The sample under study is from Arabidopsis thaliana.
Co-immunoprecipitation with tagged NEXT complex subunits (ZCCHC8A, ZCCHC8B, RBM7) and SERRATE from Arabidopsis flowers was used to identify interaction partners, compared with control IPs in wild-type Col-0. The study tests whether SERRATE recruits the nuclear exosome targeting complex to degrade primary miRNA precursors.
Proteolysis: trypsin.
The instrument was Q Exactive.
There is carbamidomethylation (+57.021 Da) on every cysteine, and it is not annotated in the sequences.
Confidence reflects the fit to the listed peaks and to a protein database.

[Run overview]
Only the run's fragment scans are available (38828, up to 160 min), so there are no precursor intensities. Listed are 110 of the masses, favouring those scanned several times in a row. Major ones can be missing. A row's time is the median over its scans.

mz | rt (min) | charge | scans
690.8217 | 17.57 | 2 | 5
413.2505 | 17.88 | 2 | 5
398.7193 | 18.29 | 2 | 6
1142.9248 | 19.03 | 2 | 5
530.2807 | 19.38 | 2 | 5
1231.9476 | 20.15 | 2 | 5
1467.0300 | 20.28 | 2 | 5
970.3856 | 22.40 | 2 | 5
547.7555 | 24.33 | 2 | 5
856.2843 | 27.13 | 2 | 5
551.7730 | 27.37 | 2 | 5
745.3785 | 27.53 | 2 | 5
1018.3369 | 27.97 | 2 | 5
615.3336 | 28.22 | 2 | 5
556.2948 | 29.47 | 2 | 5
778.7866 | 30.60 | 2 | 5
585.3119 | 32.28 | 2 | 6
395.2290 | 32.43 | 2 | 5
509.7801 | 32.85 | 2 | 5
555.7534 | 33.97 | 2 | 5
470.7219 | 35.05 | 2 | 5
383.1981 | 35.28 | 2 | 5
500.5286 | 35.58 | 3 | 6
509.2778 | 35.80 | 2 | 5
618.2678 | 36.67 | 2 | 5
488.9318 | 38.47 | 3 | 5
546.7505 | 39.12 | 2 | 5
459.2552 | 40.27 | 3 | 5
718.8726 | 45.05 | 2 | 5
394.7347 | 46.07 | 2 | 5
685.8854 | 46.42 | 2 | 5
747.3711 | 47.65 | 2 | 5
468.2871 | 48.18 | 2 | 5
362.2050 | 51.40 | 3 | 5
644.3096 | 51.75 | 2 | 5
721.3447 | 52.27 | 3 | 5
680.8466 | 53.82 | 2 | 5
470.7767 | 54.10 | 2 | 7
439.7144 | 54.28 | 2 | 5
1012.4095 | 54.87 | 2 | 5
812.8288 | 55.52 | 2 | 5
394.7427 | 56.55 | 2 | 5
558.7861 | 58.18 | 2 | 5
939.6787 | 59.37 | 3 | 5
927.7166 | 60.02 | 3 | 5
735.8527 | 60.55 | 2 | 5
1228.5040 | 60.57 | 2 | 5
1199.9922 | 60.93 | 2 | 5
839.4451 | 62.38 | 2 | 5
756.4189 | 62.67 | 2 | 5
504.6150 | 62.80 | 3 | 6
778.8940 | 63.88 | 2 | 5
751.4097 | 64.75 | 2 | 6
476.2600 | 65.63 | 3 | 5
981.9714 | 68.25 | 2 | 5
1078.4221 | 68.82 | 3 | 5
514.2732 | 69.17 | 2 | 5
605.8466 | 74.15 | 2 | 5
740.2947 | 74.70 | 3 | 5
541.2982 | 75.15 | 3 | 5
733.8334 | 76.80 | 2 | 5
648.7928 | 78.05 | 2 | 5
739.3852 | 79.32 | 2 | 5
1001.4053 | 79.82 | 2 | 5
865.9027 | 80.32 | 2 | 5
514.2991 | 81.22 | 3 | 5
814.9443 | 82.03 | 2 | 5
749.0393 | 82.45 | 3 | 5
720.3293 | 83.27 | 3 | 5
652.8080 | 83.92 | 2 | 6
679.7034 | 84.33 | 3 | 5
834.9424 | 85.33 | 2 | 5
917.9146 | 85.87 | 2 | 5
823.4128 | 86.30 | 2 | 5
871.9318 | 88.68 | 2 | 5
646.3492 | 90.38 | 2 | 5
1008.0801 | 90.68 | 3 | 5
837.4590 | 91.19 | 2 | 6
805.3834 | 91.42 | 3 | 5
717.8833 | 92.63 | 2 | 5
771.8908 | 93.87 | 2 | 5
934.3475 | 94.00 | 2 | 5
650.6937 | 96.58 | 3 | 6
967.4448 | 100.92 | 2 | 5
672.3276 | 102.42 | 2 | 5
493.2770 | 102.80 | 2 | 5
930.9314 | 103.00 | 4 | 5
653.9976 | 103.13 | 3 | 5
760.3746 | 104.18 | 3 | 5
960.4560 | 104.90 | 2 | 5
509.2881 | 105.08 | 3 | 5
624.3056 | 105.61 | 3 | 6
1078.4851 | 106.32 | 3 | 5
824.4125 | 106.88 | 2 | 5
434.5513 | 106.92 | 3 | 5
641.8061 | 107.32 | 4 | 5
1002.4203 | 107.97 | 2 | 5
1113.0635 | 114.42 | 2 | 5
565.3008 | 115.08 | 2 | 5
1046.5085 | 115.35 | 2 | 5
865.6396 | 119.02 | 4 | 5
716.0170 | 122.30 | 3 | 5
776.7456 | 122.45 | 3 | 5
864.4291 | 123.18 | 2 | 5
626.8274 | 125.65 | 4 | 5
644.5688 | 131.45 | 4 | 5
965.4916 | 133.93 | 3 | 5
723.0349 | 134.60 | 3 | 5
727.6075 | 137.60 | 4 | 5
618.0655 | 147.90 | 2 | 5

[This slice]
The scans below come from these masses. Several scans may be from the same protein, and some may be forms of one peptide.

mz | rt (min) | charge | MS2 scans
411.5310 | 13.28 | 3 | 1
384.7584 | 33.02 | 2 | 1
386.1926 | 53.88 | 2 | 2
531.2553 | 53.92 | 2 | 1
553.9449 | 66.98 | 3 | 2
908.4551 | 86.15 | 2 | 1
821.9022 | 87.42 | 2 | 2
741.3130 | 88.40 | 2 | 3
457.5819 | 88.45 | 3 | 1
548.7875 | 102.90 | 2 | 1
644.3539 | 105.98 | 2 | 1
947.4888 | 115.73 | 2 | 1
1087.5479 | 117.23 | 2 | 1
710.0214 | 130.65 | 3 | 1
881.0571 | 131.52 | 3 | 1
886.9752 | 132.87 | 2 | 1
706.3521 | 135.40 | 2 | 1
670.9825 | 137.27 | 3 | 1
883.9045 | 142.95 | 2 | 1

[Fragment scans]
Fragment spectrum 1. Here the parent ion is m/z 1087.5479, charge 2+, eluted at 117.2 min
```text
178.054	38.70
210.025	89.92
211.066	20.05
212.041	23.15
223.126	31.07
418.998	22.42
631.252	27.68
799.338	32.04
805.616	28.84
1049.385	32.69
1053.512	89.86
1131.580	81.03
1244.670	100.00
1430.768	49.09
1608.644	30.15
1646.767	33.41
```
Sequence: ACAEQALSVLN[Deamidated]GTQLGGQSIR
Probability correct: 40%
Also possible: anything else 60%
From: Polyadenylate-binding protein RBP45C (RBP45C, Q93W34), if the peptide is right
Labelled peaks: 1244.670 = y12 | 1131.580 = y11 | 1430.768 = y14 | 631.252 = b6

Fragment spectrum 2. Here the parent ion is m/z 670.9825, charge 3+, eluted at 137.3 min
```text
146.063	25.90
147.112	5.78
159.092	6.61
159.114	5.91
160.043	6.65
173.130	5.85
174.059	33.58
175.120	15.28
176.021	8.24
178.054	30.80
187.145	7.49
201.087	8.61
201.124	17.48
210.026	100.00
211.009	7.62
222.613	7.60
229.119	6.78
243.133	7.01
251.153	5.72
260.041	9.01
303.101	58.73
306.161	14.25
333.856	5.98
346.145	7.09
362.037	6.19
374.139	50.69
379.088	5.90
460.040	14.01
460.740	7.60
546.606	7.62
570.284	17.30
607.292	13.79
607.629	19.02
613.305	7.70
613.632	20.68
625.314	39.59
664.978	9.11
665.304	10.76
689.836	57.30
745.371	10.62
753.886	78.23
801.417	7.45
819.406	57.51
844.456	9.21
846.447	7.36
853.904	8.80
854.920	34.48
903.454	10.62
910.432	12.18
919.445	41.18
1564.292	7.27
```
Sequence: [Acetyl]-MEAMKETVEESLREMR
Probability correct: 99%
From: Aldehyde dehydrogenase family 3 member F1 (ALDH3F1, Q70E96)
Labelled peaks: 753.886 = y12++ | 303.101 = b2 | 819.406 = y13++ | 689.836 = y11++ | 374.139 = b3 | 919.445 = y15++ | 625.314 = y10++ | 854.920 = y14++ | 174.059 = b1 | 146.063 = a1 | 201.124 = int TV | 570.284 = y14+++ | 175.120 = y1 | 306.161 = y2 | 910.432 = y15-H2O++ | 665.304 = p-NH3+++ | 745.371 = y12-NH3++ | 664.978 = p-H2O+++ | 201.087 = int EA | 546.606 = y13+++ | 460.740 = y7++ | 346.145 = a3 | 229.119 = int VE | 173.130 = int TV-CO

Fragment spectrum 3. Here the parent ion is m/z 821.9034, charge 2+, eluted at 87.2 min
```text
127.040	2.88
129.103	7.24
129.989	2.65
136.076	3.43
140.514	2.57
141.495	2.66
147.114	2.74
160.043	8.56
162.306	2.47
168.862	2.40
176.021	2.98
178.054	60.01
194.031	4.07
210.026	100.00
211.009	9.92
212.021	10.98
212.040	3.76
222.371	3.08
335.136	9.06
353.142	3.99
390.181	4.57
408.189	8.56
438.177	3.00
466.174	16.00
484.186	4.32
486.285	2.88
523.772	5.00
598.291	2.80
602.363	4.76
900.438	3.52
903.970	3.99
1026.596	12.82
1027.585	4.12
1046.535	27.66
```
Sequence: [Gln->pyro-Glu]-QGPSMLPTMDKGQAAK
Probability correct: 90%
From: Mediator of RNA polymerase II transcription subunit 8 (MED8, Q4V3C1)
Labelled peaks: 1046.535 = y10 | 466.174 = b5-H2O | 335.136 = b4-H2O | 129.103 = y1-H2O | 523.772 = y10++ | 602.363 = y6 | 484.186 = b5 | 353.142 = b4 | 147.114 = y1

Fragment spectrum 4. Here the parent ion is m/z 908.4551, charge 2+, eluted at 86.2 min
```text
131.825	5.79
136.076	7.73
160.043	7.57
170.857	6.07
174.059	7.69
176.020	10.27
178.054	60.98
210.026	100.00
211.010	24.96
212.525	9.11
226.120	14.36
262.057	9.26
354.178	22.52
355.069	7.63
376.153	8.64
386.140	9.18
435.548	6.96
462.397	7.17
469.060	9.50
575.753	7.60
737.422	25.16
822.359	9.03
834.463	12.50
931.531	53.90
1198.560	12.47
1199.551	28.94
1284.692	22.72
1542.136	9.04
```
Sequence: [Acetyl]-METQPQQPPPPPVAEK
Probability correct: 90%
From: Mediator of RNA polymerase II transcription subunit 8 (MED8, Q4V3C1)
Labelled peaks: 931.531 = y9 | 737.422 = y7 | 1284.692 = y12 | 354.178 = int QPQ | 834.463 = y8 | 386.140 = b3-H2O | 376.153 = a3 | 174.059 = b1

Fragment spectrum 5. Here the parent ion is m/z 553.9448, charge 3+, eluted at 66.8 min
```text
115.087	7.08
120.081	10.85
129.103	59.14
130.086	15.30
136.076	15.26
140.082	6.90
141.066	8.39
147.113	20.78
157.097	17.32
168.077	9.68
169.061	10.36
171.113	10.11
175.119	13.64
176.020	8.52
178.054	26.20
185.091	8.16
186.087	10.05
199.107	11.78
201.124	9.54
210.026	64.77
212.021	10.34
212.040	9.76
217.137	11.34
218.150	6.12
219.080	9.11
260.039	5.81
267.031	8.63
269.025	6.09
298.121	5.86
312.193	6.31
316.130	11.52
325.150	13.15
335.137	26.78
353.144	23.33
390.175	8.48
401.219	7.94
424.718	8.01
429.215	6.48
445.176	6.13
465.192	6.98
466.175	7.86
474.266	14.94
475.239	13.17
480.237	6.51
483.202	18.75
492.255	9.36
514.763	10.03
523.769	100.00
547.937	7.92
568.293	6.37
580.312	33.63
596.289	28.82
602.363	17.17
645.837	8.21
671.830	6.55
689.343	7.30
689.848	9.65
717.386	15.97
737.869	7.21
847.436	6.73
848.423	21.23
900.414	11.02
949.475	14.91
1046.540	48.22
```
Relative to scan 3, the neutral mass is about 17.02 Da heavier. The peaks in common include scan 3's y1, y6, y10 and y10++.
Sequence: QGPSMLPTMDKGQAAK
Probability correct: 99%
From: Mediator of RNA polymerase II transcription subunit 8 (MED8, Q4V3C1)
Labelled peaks: 523.769 = y10++ | 129.103 = y1-H2O | 1046.540 = y10 | 580.312 = y11++ | 596.289 = b6-H2O | 353.144 = b4-NH3 | 848.423 = y8 | 147.113 = y1 | 483.202 = b5-H2O | 157.097 = int PS-CO | 602.363 = y6 | 717.386 = y7 | 130.086 = y1-NH3 | 474.266 = y5 | 949.475 = y9 | 475.239 = y9++ | 199.107 = int PT | 316.130 = int PSM | 169.061 = b2-NH3 | 171.113 = int PT-CO | 186.087 = b2 | 514.763 = y10-H2O++ | 168.077 = b2-H2O | 689.848 = y13++ M+1 | 201.124 = y2-NH3 | 219.080 = int SM | 645.837 = y12++ | 185.091 = int PS | 424.718 = y8++ | 547.937 = p-H2O+++ | 689.343 = y13++ | 737.869 = y14++ | 429.215 = int PSML | 312.193 = int LPT | 445.176 = int PTMD | 218.150 = y2 | 298.121 = int PSM-H2O

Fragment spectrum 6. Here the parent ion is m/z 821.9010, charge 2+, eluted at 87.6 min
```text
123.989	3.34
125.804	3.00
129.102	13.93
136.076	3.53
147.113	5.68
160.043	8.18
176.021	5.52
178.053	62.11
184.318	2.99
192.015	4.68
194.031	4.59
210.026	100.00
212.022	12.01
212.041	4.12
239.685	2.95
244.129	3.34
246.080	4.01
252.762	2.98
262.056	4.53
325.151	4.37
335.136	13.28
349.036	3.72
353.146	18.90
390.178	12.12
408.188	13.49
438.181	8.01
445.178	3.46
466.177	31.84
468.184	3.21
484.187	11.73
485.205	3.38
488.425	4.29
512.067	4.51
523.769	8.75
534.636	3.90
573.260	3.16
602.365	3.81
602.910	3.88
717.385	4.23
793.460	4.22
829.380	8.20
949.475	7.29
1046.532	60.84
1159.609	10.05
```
The same precursor as scan 3 and at about the same time. The peaks in common include that scan's b4, b5, y1, y6, y10 and y10++.
Sequence: [Gln->pyro-Glu]-QGPSMLPTMDKGQAAK
Probability correct: 90%
From: Mediator of RNA polymerase II transcription subunit 8 (MED8, Q4V3C1)
Labelled peaks: 1046.532 = y10 | 466.177 = b5-H2O | 353.146 = b4 | 129.102 = y1-H2O | 335.136 = b4-H2O | 484.187 = b5 | 1159.609 = y11 | 523.769 = y10++ | 949.475 = y9 | 147.113 = y1 | 325.151 = a4 | 717.385 = y7 | 602.365 = y6 | 445.178 = int PTMD

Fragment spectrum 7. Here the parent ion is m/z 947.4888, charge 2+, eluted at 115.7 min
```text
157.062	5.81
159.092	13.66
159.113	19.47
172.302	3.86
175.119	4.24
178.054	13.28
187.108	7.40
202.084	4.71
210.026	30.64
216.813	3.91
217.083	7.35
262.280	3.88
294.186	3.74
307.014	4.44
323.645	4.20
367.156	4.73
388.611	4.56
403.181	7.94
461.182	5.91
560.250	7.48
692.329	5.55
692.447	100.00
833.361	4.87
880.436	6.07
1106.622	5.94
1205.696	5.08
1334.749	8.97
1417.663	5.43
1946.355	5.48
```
Sequence: SMQNVEVAEVDPPPLIR
Probability correct: 90%
From: Myosin-5 (XI-1, Q39160)
Labelled peaks: 692.447 = y6 | 560.250 = b5 | 1106.622 = y10 | 461.182 = b4 | 1205.696 = y11 | 175.119 = y1

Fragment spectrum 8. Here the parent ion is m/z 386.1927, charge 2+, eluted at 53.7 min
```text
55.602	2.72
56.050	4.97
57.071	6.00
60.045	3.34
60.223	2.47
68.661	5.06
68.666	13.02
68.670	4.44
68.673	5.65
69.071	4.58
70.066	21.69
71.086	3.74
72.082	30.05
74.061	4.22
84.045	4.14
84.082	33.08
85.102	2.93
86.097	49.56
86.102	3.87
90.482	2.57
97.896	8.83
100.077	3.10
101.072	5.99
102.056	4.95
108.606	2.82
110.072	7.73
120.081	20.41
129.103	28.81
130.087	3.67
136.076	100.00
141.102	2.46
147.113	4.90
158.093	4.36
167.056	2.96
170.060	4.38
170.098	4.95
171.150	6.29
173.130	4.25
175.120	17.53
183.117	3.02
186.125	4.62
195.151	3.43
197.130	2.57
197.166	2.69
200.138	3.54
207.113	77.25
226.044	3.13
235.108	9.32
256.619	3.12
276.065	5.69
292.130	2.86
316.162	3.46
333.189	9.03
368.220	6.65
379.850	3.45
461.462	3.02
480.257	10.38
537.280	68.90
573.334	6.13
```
Sequence: AYGFGTR
Probability correct: 95%
From: Mediator of RNA polymerase II transcription subunit 8 (MED8, Q4V3C1)
Labelled peaks: 136.076 = immonium Y | 207.113 = a2 | 537.280 = y5 | 120.081 = immonium F | 175.120 = y1 | 480.257 = y4 | 235.108 = b2 | 333.189 = y3 | 158.093 = y1-NH3 | 74.061 = immonium T | 316.162 = y3-NH3 | 292.130 = b3

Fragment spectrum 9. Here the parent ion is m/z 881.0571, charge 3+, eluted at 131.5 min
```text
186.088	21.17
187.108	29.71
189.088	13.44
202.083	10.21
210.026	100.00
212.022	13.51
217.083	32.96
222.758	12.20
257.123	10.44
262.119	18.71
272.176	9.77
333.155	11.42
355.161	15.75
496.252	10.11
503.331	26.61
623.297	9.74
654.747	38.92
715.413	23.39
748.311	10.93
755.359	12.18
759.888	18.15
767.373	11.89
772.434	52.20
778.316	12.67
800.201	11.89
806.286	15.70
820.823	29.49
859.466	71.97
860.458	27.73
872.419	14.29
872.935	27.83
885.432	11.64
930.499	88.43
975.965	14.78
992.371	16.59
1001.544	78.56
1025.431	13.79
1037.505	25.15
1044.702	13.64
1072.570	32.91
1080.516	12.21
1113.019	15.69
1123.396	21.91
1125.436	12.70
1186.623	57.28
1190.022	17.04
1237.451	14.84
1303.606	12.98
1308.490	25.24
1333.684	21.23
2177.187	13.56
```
Sequence: TN[Deamidated]GGSSGEDWMNAFNAAASGPDSLKR
Probability correct: 95%
From: Dynamin-2B (DRP2B, Q9LQ55)
Labelled peaks: 930.499 = y9 | 1001.544 = y10 | 859.466 = y8 | 1186.623 = y12 | 772.434 = y7 | 217.083 = b2 | 1072.570 = y11 | 503.331 = y4 | 1308.490 = b13 | 715.413 = y6 | 1123.396 = b11 | 1333.684 = y13 | 186.088 = int NA | 262.119 = int FN | 759.888 = y15++ | 992.371 = b10 | 806.286 = b9 | 1237.451 = b12 | 975.965 = y18++ | 189.088 = a2 | 333.155 = int NAF | 257.123 = int NAA | 202.083 = int GGS

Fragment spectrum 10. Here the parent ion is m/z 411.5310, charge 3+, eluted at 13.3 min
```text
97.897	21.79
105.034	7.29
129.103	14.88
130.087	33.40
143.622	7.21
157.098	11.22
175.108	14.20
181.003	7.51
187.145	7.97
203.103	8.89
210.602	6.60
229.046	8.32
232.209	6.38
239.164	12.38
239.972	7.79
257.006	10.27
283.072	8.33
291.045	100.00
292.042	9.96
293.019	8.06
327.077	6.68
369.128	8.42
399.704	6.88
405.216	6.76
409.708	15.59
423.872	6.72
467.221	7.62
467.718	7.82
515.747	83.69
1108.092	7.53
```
Sequence: TTPDRQQACR
Probability correct: 80%
Also possible: anything else 20%
From: Non-specific lipid-transfer protein 3 (LTP3, Q9LLR7) (or a close relative), if the peptide is right
Labelled peaks: 515.747 = y8++ | 409.708 = y6++ | 175.108 = a2 | 203.103 = b2 | 467.718 = y7++ M+1 | 467.221 = y7++

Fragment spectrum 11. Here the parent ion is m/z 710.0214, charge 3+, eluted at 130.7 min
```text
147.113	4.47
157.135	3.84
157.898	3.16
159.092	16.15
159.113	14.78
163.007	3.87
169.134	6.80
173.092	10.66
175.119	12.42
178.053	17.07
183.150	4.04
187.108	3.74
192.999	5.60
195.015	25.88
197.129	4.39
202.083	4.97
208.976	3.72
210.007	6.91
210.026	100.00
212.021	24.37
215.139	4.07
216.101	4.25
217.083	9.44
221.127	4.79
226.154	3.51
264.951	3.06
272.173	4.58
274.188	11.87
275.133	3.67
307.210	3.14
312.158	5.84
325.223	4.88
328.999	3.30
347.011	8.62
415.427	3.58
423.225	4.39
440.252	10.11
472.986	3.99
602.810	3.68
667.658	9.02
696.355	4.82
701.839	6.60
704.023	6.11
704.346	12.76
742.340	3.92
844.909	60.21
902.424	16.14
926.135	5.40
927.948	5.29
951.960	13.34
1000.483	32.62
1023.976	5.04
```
Sequence: KPVDPEEELRWMSQEVR
Probability correct: 90%
From: Dynamin-2B (DRP2B, Q9LQ55)
Labelled peaks: 844.909 = y13++ | 1000.483 = y16++ | 159.092 = immonium W | 902.424 = y14++ | 951.960 = y15++ | 704.346 = p-NH3+++ | 175.119 = y1 | 274.188 = y2 | 440.252 = b4 | 704.023 = p-H2O+++ | 312.158 = int PVD | 927.948 = b15++ | 325.223 = b3 | 423.225 = b4-NH3 | 602.810 = y9++ | 226.154 = b2 | 307.210 = b3-H2O

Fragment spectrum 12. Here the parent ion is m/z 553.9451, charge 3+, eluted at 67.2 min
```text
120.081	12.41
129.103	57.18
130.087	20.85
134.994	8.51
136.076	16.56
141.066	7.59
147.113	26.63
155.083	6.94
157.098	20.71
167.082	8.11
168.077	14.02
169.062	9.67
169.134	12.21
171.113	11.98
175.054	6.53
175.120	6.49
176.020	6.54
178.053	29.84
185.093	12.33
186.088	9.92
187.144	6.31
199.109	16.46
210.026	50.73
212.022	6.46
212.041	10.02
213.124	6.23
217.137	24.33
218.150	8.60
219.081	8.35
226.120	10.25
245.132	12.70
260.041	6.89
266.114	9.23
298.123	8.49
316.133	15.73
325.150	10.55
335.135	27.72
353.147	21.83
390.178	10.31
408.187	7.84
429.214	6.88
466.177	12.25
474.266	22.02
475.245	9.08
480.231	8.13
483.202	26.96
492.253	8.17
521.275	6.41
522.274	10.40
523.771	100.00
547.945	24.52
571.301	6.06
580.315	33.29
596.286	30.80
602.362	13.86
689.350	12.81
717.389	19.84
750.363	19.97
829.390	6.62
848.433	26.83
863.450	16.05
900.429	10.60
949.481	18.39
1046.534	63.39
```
The same precursor as scan 5 and at about the same time. The peaks in common include that scan's y7, y8, y9, y9++, y10, y10++, y11++ and y13++.
Sequence: QGPSMLPTMDKGQAAK
Probability correct: 99%
From: Mediator of RNA polymerase II transcription subunit 8 (MED8, Q4V3C1)
Labelled peaks: 523.771 = y10++ | 1046.534 = y10 | 129.103 = y1-H2O | 580.315 = y11++ | 596.286 = b6-H2O | 483.202 = b5-H2O | 848.433 = y8 | 147.113 = y1 | 547.945 = p-H2O+++ | 217.137 = int ML-CO | 474.266 = y5 | 353.147 = b4-NH3 | 130.087 = y1-NH3 | 157.098 = int PS-CO | 717.389 = y7 | 949.481 = y9 | 199.109 = int PT | 316.133 = int PSM | 168.077 = b2-H2O | 602.362 = y6 | 689.350 = y13++ | 245.132 = int ML | 185.093 = int PS | 171.113 = int PT-CO | 186.088 = b2 | 169.062 = b2-NH3 | 266.114 = b3-NH3 | 475.245 = y9++ | 218.150 = y2 | 298.123 = int PSM-H2O | 219.081 = int SM | 492.253 = y14+++ | 167.082 = int PS-H2O | 155.083 = int GP | 429.214 = int DKGQ

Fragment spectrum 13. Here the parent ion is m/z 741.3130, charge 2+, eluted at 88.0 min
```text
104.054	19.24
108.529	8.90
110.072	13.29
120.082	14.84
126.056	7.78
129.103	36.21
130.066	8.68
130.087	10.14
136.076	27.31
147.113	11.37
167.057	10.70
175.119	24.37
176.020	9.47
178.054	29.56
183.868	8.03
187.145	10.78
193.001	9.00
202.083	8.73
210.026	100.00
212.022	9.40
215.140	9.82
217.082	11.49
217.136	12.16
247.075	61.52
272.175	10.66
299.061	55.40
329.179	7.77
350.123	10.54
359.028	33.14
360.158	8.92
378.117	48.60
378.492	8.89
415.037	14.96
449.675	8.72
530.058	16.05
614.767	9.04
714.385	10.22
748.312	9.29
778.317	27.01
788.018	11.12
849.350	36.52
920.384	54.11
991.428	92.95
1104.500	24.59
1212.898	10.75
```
Sequence: MDMIAAACENAER
Probability correct: 99%
From: Mediator of RNA polymerase II transcription subunit 8 (MED8, Q4V3C1)
Labelled peaks: 991.428 = y9 | 247.075 = b2 | 920.384 = y8 | 378.117 = b3 | 849.350 = y7 | 778.317 = y6 | 175.119 = y1 | 104.054 = immonium M | 350.123 = a3 | 360.158 = int DMI

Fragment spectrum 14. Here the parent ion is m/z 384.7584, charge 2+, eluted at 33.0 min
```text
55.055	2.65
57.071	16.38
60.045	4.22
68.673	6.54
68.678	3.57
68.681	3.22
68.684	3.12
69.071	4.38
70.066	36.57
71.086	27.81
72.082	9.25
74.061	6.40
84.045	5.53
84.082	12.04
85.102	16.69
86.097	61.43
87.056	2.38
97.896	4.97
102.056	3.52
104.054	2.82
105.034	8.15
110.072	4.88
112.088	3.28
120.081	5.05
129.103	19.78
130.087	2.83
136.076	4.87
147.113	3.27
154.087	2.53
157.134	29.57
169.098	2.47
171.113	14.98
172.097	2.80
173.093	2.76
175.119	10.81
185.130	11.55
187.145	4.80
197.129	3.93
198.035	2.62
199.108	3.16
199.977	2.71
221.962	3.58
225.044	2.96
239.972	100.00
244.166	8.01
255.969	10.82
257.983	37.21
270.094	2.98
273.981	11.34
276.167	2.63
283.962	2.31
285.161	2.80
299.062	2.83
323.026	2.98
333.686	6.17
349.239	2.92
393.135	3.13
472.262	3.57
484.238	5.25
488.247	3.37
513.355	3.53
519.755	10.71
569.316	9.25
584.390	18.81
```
Sequence: ALALRPK
Probability correct: 65%
Also possible: anything else 35%
From: Myosin-5 (XI-1, Q39160), if the peptide is right
Labelled peaks: 86.097 = immonium L/I | 70.066 = immonium P | 157.134 = a2 | 129.103 = y1-H2O | 584.390 = y5 | 84.082 = immonium K-NH3 | 185.130 = b2 | 244.166 = y2 | 513.355 = y4 | 112.088 = immonium R-NH3 | 147.113 = y1 | 349.239 = y6++ | 130.087 = y1-NH3

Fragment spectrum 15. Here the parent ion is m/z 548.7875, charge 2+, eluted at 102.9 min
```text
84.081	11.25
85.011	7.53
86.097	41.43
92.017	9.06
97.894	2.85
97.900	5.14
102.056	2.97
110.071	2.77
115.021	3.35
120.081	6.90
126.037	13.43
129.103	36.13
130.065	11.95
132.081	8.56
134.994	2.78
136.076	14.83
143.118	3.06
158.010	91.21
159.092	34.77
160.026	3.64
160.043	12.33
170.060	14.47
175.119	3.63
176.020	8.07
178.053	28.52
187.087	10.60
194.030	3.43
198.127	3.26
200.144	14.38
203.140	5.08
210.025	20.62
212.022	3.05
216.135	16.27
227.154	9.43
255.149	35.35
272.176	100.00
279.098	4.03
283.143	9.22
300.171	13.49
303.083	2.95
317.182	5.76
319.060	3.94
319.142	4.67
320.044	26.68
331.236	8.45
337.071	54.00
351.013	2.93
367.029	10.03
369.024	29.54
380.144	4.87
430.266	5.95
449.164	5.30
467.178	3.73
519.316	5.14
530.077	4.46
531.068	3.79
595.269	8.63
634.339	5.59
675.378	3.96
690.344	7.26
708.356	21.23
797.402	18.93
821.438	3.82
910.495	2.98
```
Sequence: WIYDTSKLA
Probability correct: 90%
Labelled peaks: 272.176 = a2 | 86.097 = immonium L/I | 159.092 = immonium W | 797.402 = y7 | 136.076 = immonium Y | 300.171 = b2 | 84.081 = immonium K-NH3 | 331.236 = y3 | 430.266 = int TSKL | 317.182 = int TSK | 634.339 = y6 | 519.316 = y5 | 203.140 = y2 | 380.144 = int YDT | 467.178 = int YDTS | 910.495 = y8

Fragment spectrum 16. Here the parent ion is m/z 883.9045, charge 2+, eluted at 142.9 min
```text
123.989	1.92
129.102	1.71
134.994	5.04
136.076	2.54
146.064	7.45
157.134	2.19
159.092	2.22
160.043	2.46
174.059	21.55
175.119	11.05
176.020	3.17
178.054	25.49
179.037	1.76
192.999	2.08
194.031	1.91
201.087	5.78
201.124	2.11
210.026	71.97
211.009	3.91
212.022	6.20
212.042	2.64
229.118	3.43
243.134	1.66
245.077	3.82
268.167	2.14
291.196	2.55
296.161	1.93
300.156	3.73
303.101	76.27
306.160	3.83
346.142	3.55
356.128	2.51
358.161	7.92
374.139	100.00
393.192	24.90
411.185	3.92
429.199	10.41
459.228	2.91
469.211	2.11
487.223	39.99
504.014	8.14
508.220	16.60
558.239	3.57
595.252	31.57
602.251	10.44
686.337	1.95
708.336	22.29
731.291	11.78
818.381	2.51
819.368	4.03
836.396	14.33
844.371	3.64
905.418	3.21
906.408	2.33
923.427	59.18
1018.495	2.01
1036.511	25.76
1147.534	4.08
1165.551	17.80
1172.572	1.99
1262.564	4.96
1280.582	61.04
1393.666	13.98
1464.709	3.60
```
Sequence: [Acetyl]-MEAIDELSQLSDSMR
Probability correct: 99%
From: Dynamin-2B (DRP2B, Q9LQ55)
Labelled peaks: 374.139 = b3 | 303.101 = b2 | 1280.582 = y11 | 923.427 = y8 | 487.223 = b4 | 595.252 = y5 | 1036.511 = y9 | 393.192 = y3 | 708.336 = y6 | 174.059 = b1 | 1165.551 = y10 | 508.220 = y4 | 836.396 = y7 | 1393.666 = y12 | 731.291 = b6 | 175.119 = y1 | 602.251 = b5 | 429.199 = int EAID | 358.161 = int IDE | 146.064 = a1 | 201.087 = int EA | 1262.564 = y11-H2O | 1147.534 = y10-H2O | 819.368 = y7-NH3 | 306.160 = y2 | 245.077 = int DE | 300.156 = int AID | 844.371 = b7 | 1464.709 = y13 | 346.142 = a3 | 229.118 = int ID | 905.418 = y8-H2O | 459.228 = a4 | 818.381 = y7-H2O | 356.128 = b3-H2O | 906.408 = y8-NH3 | 469.211 = b4-H2O | 201.124 = int LS | 1018.495 = y9-H2O | 243.134 = int EL

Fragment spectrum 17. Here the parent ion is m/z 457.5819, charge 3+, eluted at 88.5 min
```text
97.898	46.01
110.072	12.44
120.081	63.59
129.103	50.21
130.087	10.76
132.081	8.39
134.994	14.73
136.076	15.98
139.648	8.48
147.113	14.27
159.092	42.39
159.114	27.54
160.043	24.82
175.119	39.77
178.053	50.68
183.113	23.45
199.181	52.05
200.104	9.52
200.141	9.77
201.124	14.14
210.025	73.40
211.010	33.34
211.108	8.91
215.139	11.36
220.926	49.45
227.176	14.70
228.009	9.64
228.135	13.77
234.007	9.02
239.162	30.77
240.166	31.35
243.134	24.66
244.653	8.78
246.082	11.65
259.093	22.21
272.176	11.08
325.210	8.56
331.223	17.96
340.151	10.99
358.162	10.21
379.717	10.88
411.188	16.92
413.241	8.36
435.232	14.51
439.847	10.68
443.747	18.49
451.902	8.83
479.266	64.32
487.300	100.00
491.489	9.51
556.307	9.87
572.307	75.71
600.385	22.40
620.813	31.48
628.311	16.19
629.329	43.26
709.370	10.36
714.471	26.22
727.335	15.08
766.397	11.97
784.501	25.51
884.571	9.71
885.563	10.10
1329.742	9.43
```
Sequence: LNWAQLGAGERR
Probability correct: 99%
From: Polyadenylate-binding protein RBP45C (RBP45C, Q93W34)
Labelled peaks: 572.307 = y10++ | 479.266 = y9++ | 629.329 = y11++ | 159.092 = immonium W | 175.119 = y1 | 620.813 = y11-NH3++ | 443.747 = y8++ | 331.223 = y2 | 435.232 = y8-NH3++ | 228.135 = b2 | 766.397 = b7-NH3 | 379.717 = y7++ | 709.370 = b6-NH3 | 200.141 = a2 | 211.108 = b2-NH3

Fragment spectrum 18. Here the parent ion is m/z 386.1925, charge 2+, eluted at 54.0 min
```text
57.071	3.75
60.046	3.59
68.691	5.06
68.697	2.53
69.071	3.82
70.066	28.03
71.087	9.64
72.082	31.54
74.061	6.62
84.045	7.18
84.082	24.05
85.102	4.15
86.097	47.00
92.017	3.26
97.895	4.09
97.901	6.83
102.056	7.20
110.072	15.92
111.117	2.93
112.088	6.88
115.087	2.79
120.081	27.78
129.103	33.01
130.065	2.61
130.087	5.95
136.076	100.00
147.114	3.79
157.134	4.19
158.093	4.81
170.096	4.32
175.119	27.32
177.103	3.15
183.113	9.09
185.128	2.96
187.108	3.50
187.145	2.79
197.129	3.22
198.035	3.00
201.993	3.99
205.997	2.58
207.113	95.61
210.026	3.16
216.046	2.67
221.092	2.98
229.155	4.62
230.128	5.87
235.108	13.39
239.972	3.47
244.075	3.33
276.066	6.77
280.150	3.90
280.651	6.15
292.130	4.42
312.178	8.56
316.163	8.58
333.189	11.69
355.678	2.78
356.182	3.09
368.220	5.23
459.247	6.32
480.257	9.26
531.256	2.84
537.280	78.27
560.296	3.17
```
Same precursor as scan 8 and at about the same time. The peaks in common include scan 8's b2, b3, y1, y3, y4 and y5.
Sequence: AYGFGTR
Probability correct: 95%
From: Mediator of RNA polymerase II transcription subunit 8 (MED8, Q4V3C1)
Labelled peaks: 136.076 = immonium Y | 207.113 = a2 | 537.280 = y5 | 120.081 = immonium F | 175.119 = y1 | 235.108 = b2 | 333.189 = y3 | 480.257 = y4 | 316.163 = y3-NH3 | 112.088 = immonium R-NH3 | 74.061 = immonium T | 158.093 = y1-NH3 | 292.130 = b3 | 221.092 = int YG

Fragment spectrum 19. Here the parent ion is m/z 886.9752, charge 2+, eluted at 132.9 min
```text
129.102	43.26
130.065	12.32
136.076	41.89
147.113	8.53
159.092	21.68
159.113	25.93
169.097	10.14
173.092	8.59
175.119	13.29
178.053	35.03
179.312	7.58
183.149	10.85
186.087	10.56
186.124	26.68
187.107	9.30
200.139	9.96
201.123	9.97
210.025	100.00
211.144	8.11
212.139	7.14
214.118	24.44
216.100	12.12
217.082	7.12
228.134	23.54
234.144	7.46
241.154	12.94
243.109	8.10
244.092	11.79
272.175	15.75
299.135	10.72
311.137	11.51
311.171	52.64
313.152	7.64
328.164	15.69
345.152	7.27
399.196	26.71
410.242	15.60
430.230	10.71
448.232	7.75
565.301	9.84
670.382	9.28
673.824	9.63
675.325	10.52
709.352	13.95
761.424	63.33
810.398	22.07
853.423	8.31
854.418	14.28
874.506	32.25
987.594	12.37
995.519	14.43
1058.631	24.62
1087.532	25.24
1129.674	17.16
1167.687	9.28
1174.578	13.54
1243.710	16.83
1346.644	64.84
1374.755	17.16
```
Sequence: NVNAMNAAILPVMLSSK
Probability correct: 99%
From: Mediator of RNA polymerase II transcription subunit 8 (MED8, Q4V3C1)
Labelled peaks: 761.424 = y7 | 129.102 = y1-H2O | 874.506 = y8 | 399.196 = b4 | 186.124 = a2 | 1058.631 = y10 | 214.118 = b2 | 1129.674 = y11 | 1374.755 = y13 | 1243.710 = y12 | 328.164 = b3 | 987.594 = y9 | 311.137 = b3-NH3 | 565.301 = y5 | 147.113 = y1 | 234.144 = y2

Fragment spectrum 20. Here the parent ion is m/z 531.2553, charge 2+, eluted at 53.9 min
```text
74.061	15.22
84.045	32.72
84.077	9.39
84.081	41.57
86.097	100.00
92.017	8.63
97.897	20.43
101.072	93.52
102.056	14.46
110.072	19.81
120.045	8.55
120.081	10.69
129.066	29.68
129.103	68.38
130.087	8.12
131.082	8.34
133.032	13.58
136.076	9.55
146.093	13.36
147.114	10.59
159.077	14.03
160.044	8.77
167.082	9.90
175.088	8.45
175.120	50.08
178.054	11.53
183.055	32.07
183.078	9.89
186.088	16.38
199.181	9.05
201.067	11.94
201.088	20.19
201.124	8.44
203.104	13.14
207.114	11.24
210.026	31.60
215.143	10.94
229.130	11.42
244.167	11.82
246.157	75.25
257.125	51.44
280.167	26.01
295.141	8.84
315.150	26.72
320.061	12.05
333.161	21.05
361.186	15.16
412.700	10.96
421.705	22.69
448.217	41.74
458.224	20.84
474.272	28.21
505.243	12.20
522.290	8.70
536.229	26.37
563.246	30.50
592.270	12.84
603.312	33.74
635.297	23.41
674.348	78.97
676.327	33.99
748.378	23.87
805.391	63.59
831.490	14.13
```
Sequence: AGQMAELDAR
Probability correct: 99%
From: Myosin-5 (XI-1, Q39160) (or a close relative)
Labelled peaks: 86.097 = immonium L/I | 101.072 = a2 | 674.348 = y6 | 246.157 = y2 | 805.391 = y7 | 257.125 = b3 | 175.120 = y1 | 603.312 = y5 | 84.045 = immonium E-H2O | 129.066 = b2 | 474.272 = y4 | 458.224 = y8-H2O++ | 201.088 = int AE | 186.088 = int GQ | 361.186 = y3 | 102.056 = immonium E | 229.130 = a3 | 183.078 = int AE-H2O

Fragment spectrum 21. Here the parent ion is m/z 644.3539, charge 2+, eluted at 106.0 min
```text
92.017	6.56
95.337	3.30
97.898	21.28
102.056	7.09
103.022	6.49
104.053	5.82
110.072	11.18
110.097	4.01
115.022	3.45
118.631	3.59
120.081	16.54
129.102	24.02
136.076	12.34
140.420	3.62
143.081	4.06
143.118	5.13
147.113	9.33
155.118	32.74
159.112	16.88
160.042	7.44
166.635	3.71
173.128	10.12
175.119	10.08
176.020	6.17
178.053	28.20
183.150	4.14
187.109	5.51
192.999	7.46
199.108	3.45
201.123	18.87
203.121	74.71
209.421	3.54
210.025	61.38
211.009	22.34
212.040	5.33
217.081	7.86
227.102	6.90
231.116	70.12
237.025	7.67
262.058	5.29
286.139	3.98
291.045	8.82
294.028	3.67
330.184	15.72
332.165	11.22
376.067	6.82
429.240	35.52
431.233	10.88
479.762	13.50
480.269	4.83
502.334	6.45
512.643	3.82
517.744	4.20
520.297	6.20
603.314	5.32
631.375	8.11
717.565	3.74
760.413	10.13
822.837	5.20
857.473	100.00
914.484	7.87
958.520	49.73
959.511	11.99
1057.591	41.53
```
Sequence: VMVTPEEIITR
Probability correct: 99%
From: Myosin-5 (XI-1, Q39160)
Labelled peaks: 857.473 = y7 | 203.121 = a2 | 231.116 = b2 | 958.520 = y8 | 1057.591 = y9 | 429.240 = y7++ | 201.123 = int VT | 330.184 = b3 | 479.762 = y8++ | 332.165 = int MVT | 431.233 = b4 | 760.413 = y6 | 173.128 = int VT-CO | 175.119 = y1 | 631.375 = y5 | 102.056 = immonium E | 227.102 = int PE | 502.334 = y4 | 520.297 = y9-H2O++ | 104.053 = immonium M | 199.108 = int TP

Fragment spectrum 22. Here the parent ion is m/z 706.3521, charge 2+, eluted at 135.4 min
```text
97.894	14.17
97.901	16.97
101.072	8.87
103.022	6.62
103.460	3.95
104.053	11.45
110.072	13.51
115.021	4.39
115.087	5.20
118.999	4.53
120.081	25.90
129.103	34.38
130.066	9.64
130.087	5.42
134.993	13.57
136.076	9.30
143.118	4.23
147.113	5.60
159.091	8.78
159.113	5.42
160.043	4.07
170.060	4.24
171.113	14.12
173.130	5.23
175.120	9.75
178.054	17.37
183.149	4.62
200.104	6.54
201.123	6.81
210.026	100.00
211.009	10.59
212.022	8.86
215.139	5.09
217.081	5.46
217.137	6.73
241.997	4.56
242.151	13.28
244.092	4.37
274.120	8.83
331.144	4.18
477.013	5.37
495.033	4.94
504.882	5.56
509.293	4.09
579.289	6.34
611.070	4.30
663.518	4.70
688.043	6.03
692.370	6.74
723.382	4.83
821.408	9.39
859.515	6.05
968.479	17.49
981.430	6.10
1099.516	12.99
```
Sequence: IGAAMFELFQER
Probability correct: 90%
From: Succinate--CoA ligase [ADP-forming] subunit alpha-2, mitochondrial (At5g23250, Q8LAD2)
Labelled peaks: 120.081 = immonium F | 968.479 = y7 | 171.113 = b2 | 242.151 = b3 | 1099.516 = y8 | 104.053 = immonium M | 175.120 = y1 | 821.408 = y6 | 101.072 = immonium Q | 274.120 = int AAM | 692.370 = y5 | 200.104 = int GAA | 579.289 = y4 | 143.118 = a2 | 331.144 = int GAAM

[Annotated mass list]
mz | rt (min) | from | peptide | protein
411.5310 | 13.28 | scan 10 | TTPDRQQACR (uncertain) | LTP3 (or a close relative), if the peptide is right
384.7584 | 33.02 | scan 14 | ALALRPK (uncertain) | XI-1, if the peptide is right
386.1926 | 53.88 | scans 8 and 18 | AYGFGTR | MED8
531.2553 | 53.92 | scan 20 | AGQMAELDAR | XI-1 (or a close relative)
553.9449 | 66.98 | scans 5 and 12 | QGPSMLPTMDKGQAAK | MED8
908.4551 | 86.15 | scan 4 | [Acetyl]-METQPQQPPPPPVAEK | MED8
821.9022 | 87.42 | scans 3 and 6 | [Gln->pyro-Glu]-QGPSMLPTMDKGQAAK | MED8
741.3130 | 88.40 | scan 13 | MDMIAAACENAER | MED8
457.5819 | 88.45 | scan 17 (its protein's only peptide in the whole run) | LNWAQLGAGERR | RBP45C (rests on one peptide)
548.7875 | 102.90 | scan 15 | WIYDTSKLA | -
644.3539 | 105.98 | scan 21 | VMVTPEEIITR | XI-1
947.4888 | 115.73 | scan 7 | SMQNVEVAEVDPPPLIR | XI-1
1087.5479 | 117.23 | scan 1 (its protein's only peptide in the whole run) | ACAEQALSVLN[Deamidated]GTQLGGQSIR (only a guess) | RBP45C, if the peptide is right (rests on one peptide)
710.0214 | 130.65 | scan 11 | KPVDPEEELRWMSQEVR | DRP2B
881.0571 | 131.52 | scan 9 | TN[Deamidated]GGSSGEDWMNAFNAAASGPDSLKR | DRP2B
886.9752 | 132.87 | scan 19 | NVNAMNAAILPVMLSSK | MED8
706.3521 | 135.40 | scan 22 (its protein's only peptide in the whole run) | IGAAMFELFQER | At5g23250 (rests on one peptide)
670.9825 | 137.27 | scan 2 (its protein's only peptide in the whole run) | [Acetyl]-MEAMKETVEESLREMR | ALDH3F1 (rests on one peptide)
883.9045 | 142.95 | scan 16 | [Acetyl]-MEAIDELSQLSDSMR | DRP2B

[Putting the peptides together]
- Scans 3, 4, 5, 6, 8, 12, 13, 18 and 19: 5 peptides of Mediator of RNA polymerase II transcription subunit 8 (MED8, Q4V3C1). These scans cover residues 1-16, 94-110, 146-158 and 166-188 of its 524 residues.
- Scans 7, 20 and 21: 3 peptides of Myosin-5 (XI-1, Q39160). These scans cover residues 373-383, 718-727 and 1491-1507 of its 1520 residues. 1 of the peptides could also come from a close relative. Scan 14 may belong here too.
- Scans 9, 11 and 16: 3 peptides of Dynamin-2B (DRP2B, Q9LQ55). These scans cover residues 1-15, 729-745 and 847-872 of its 920 residues.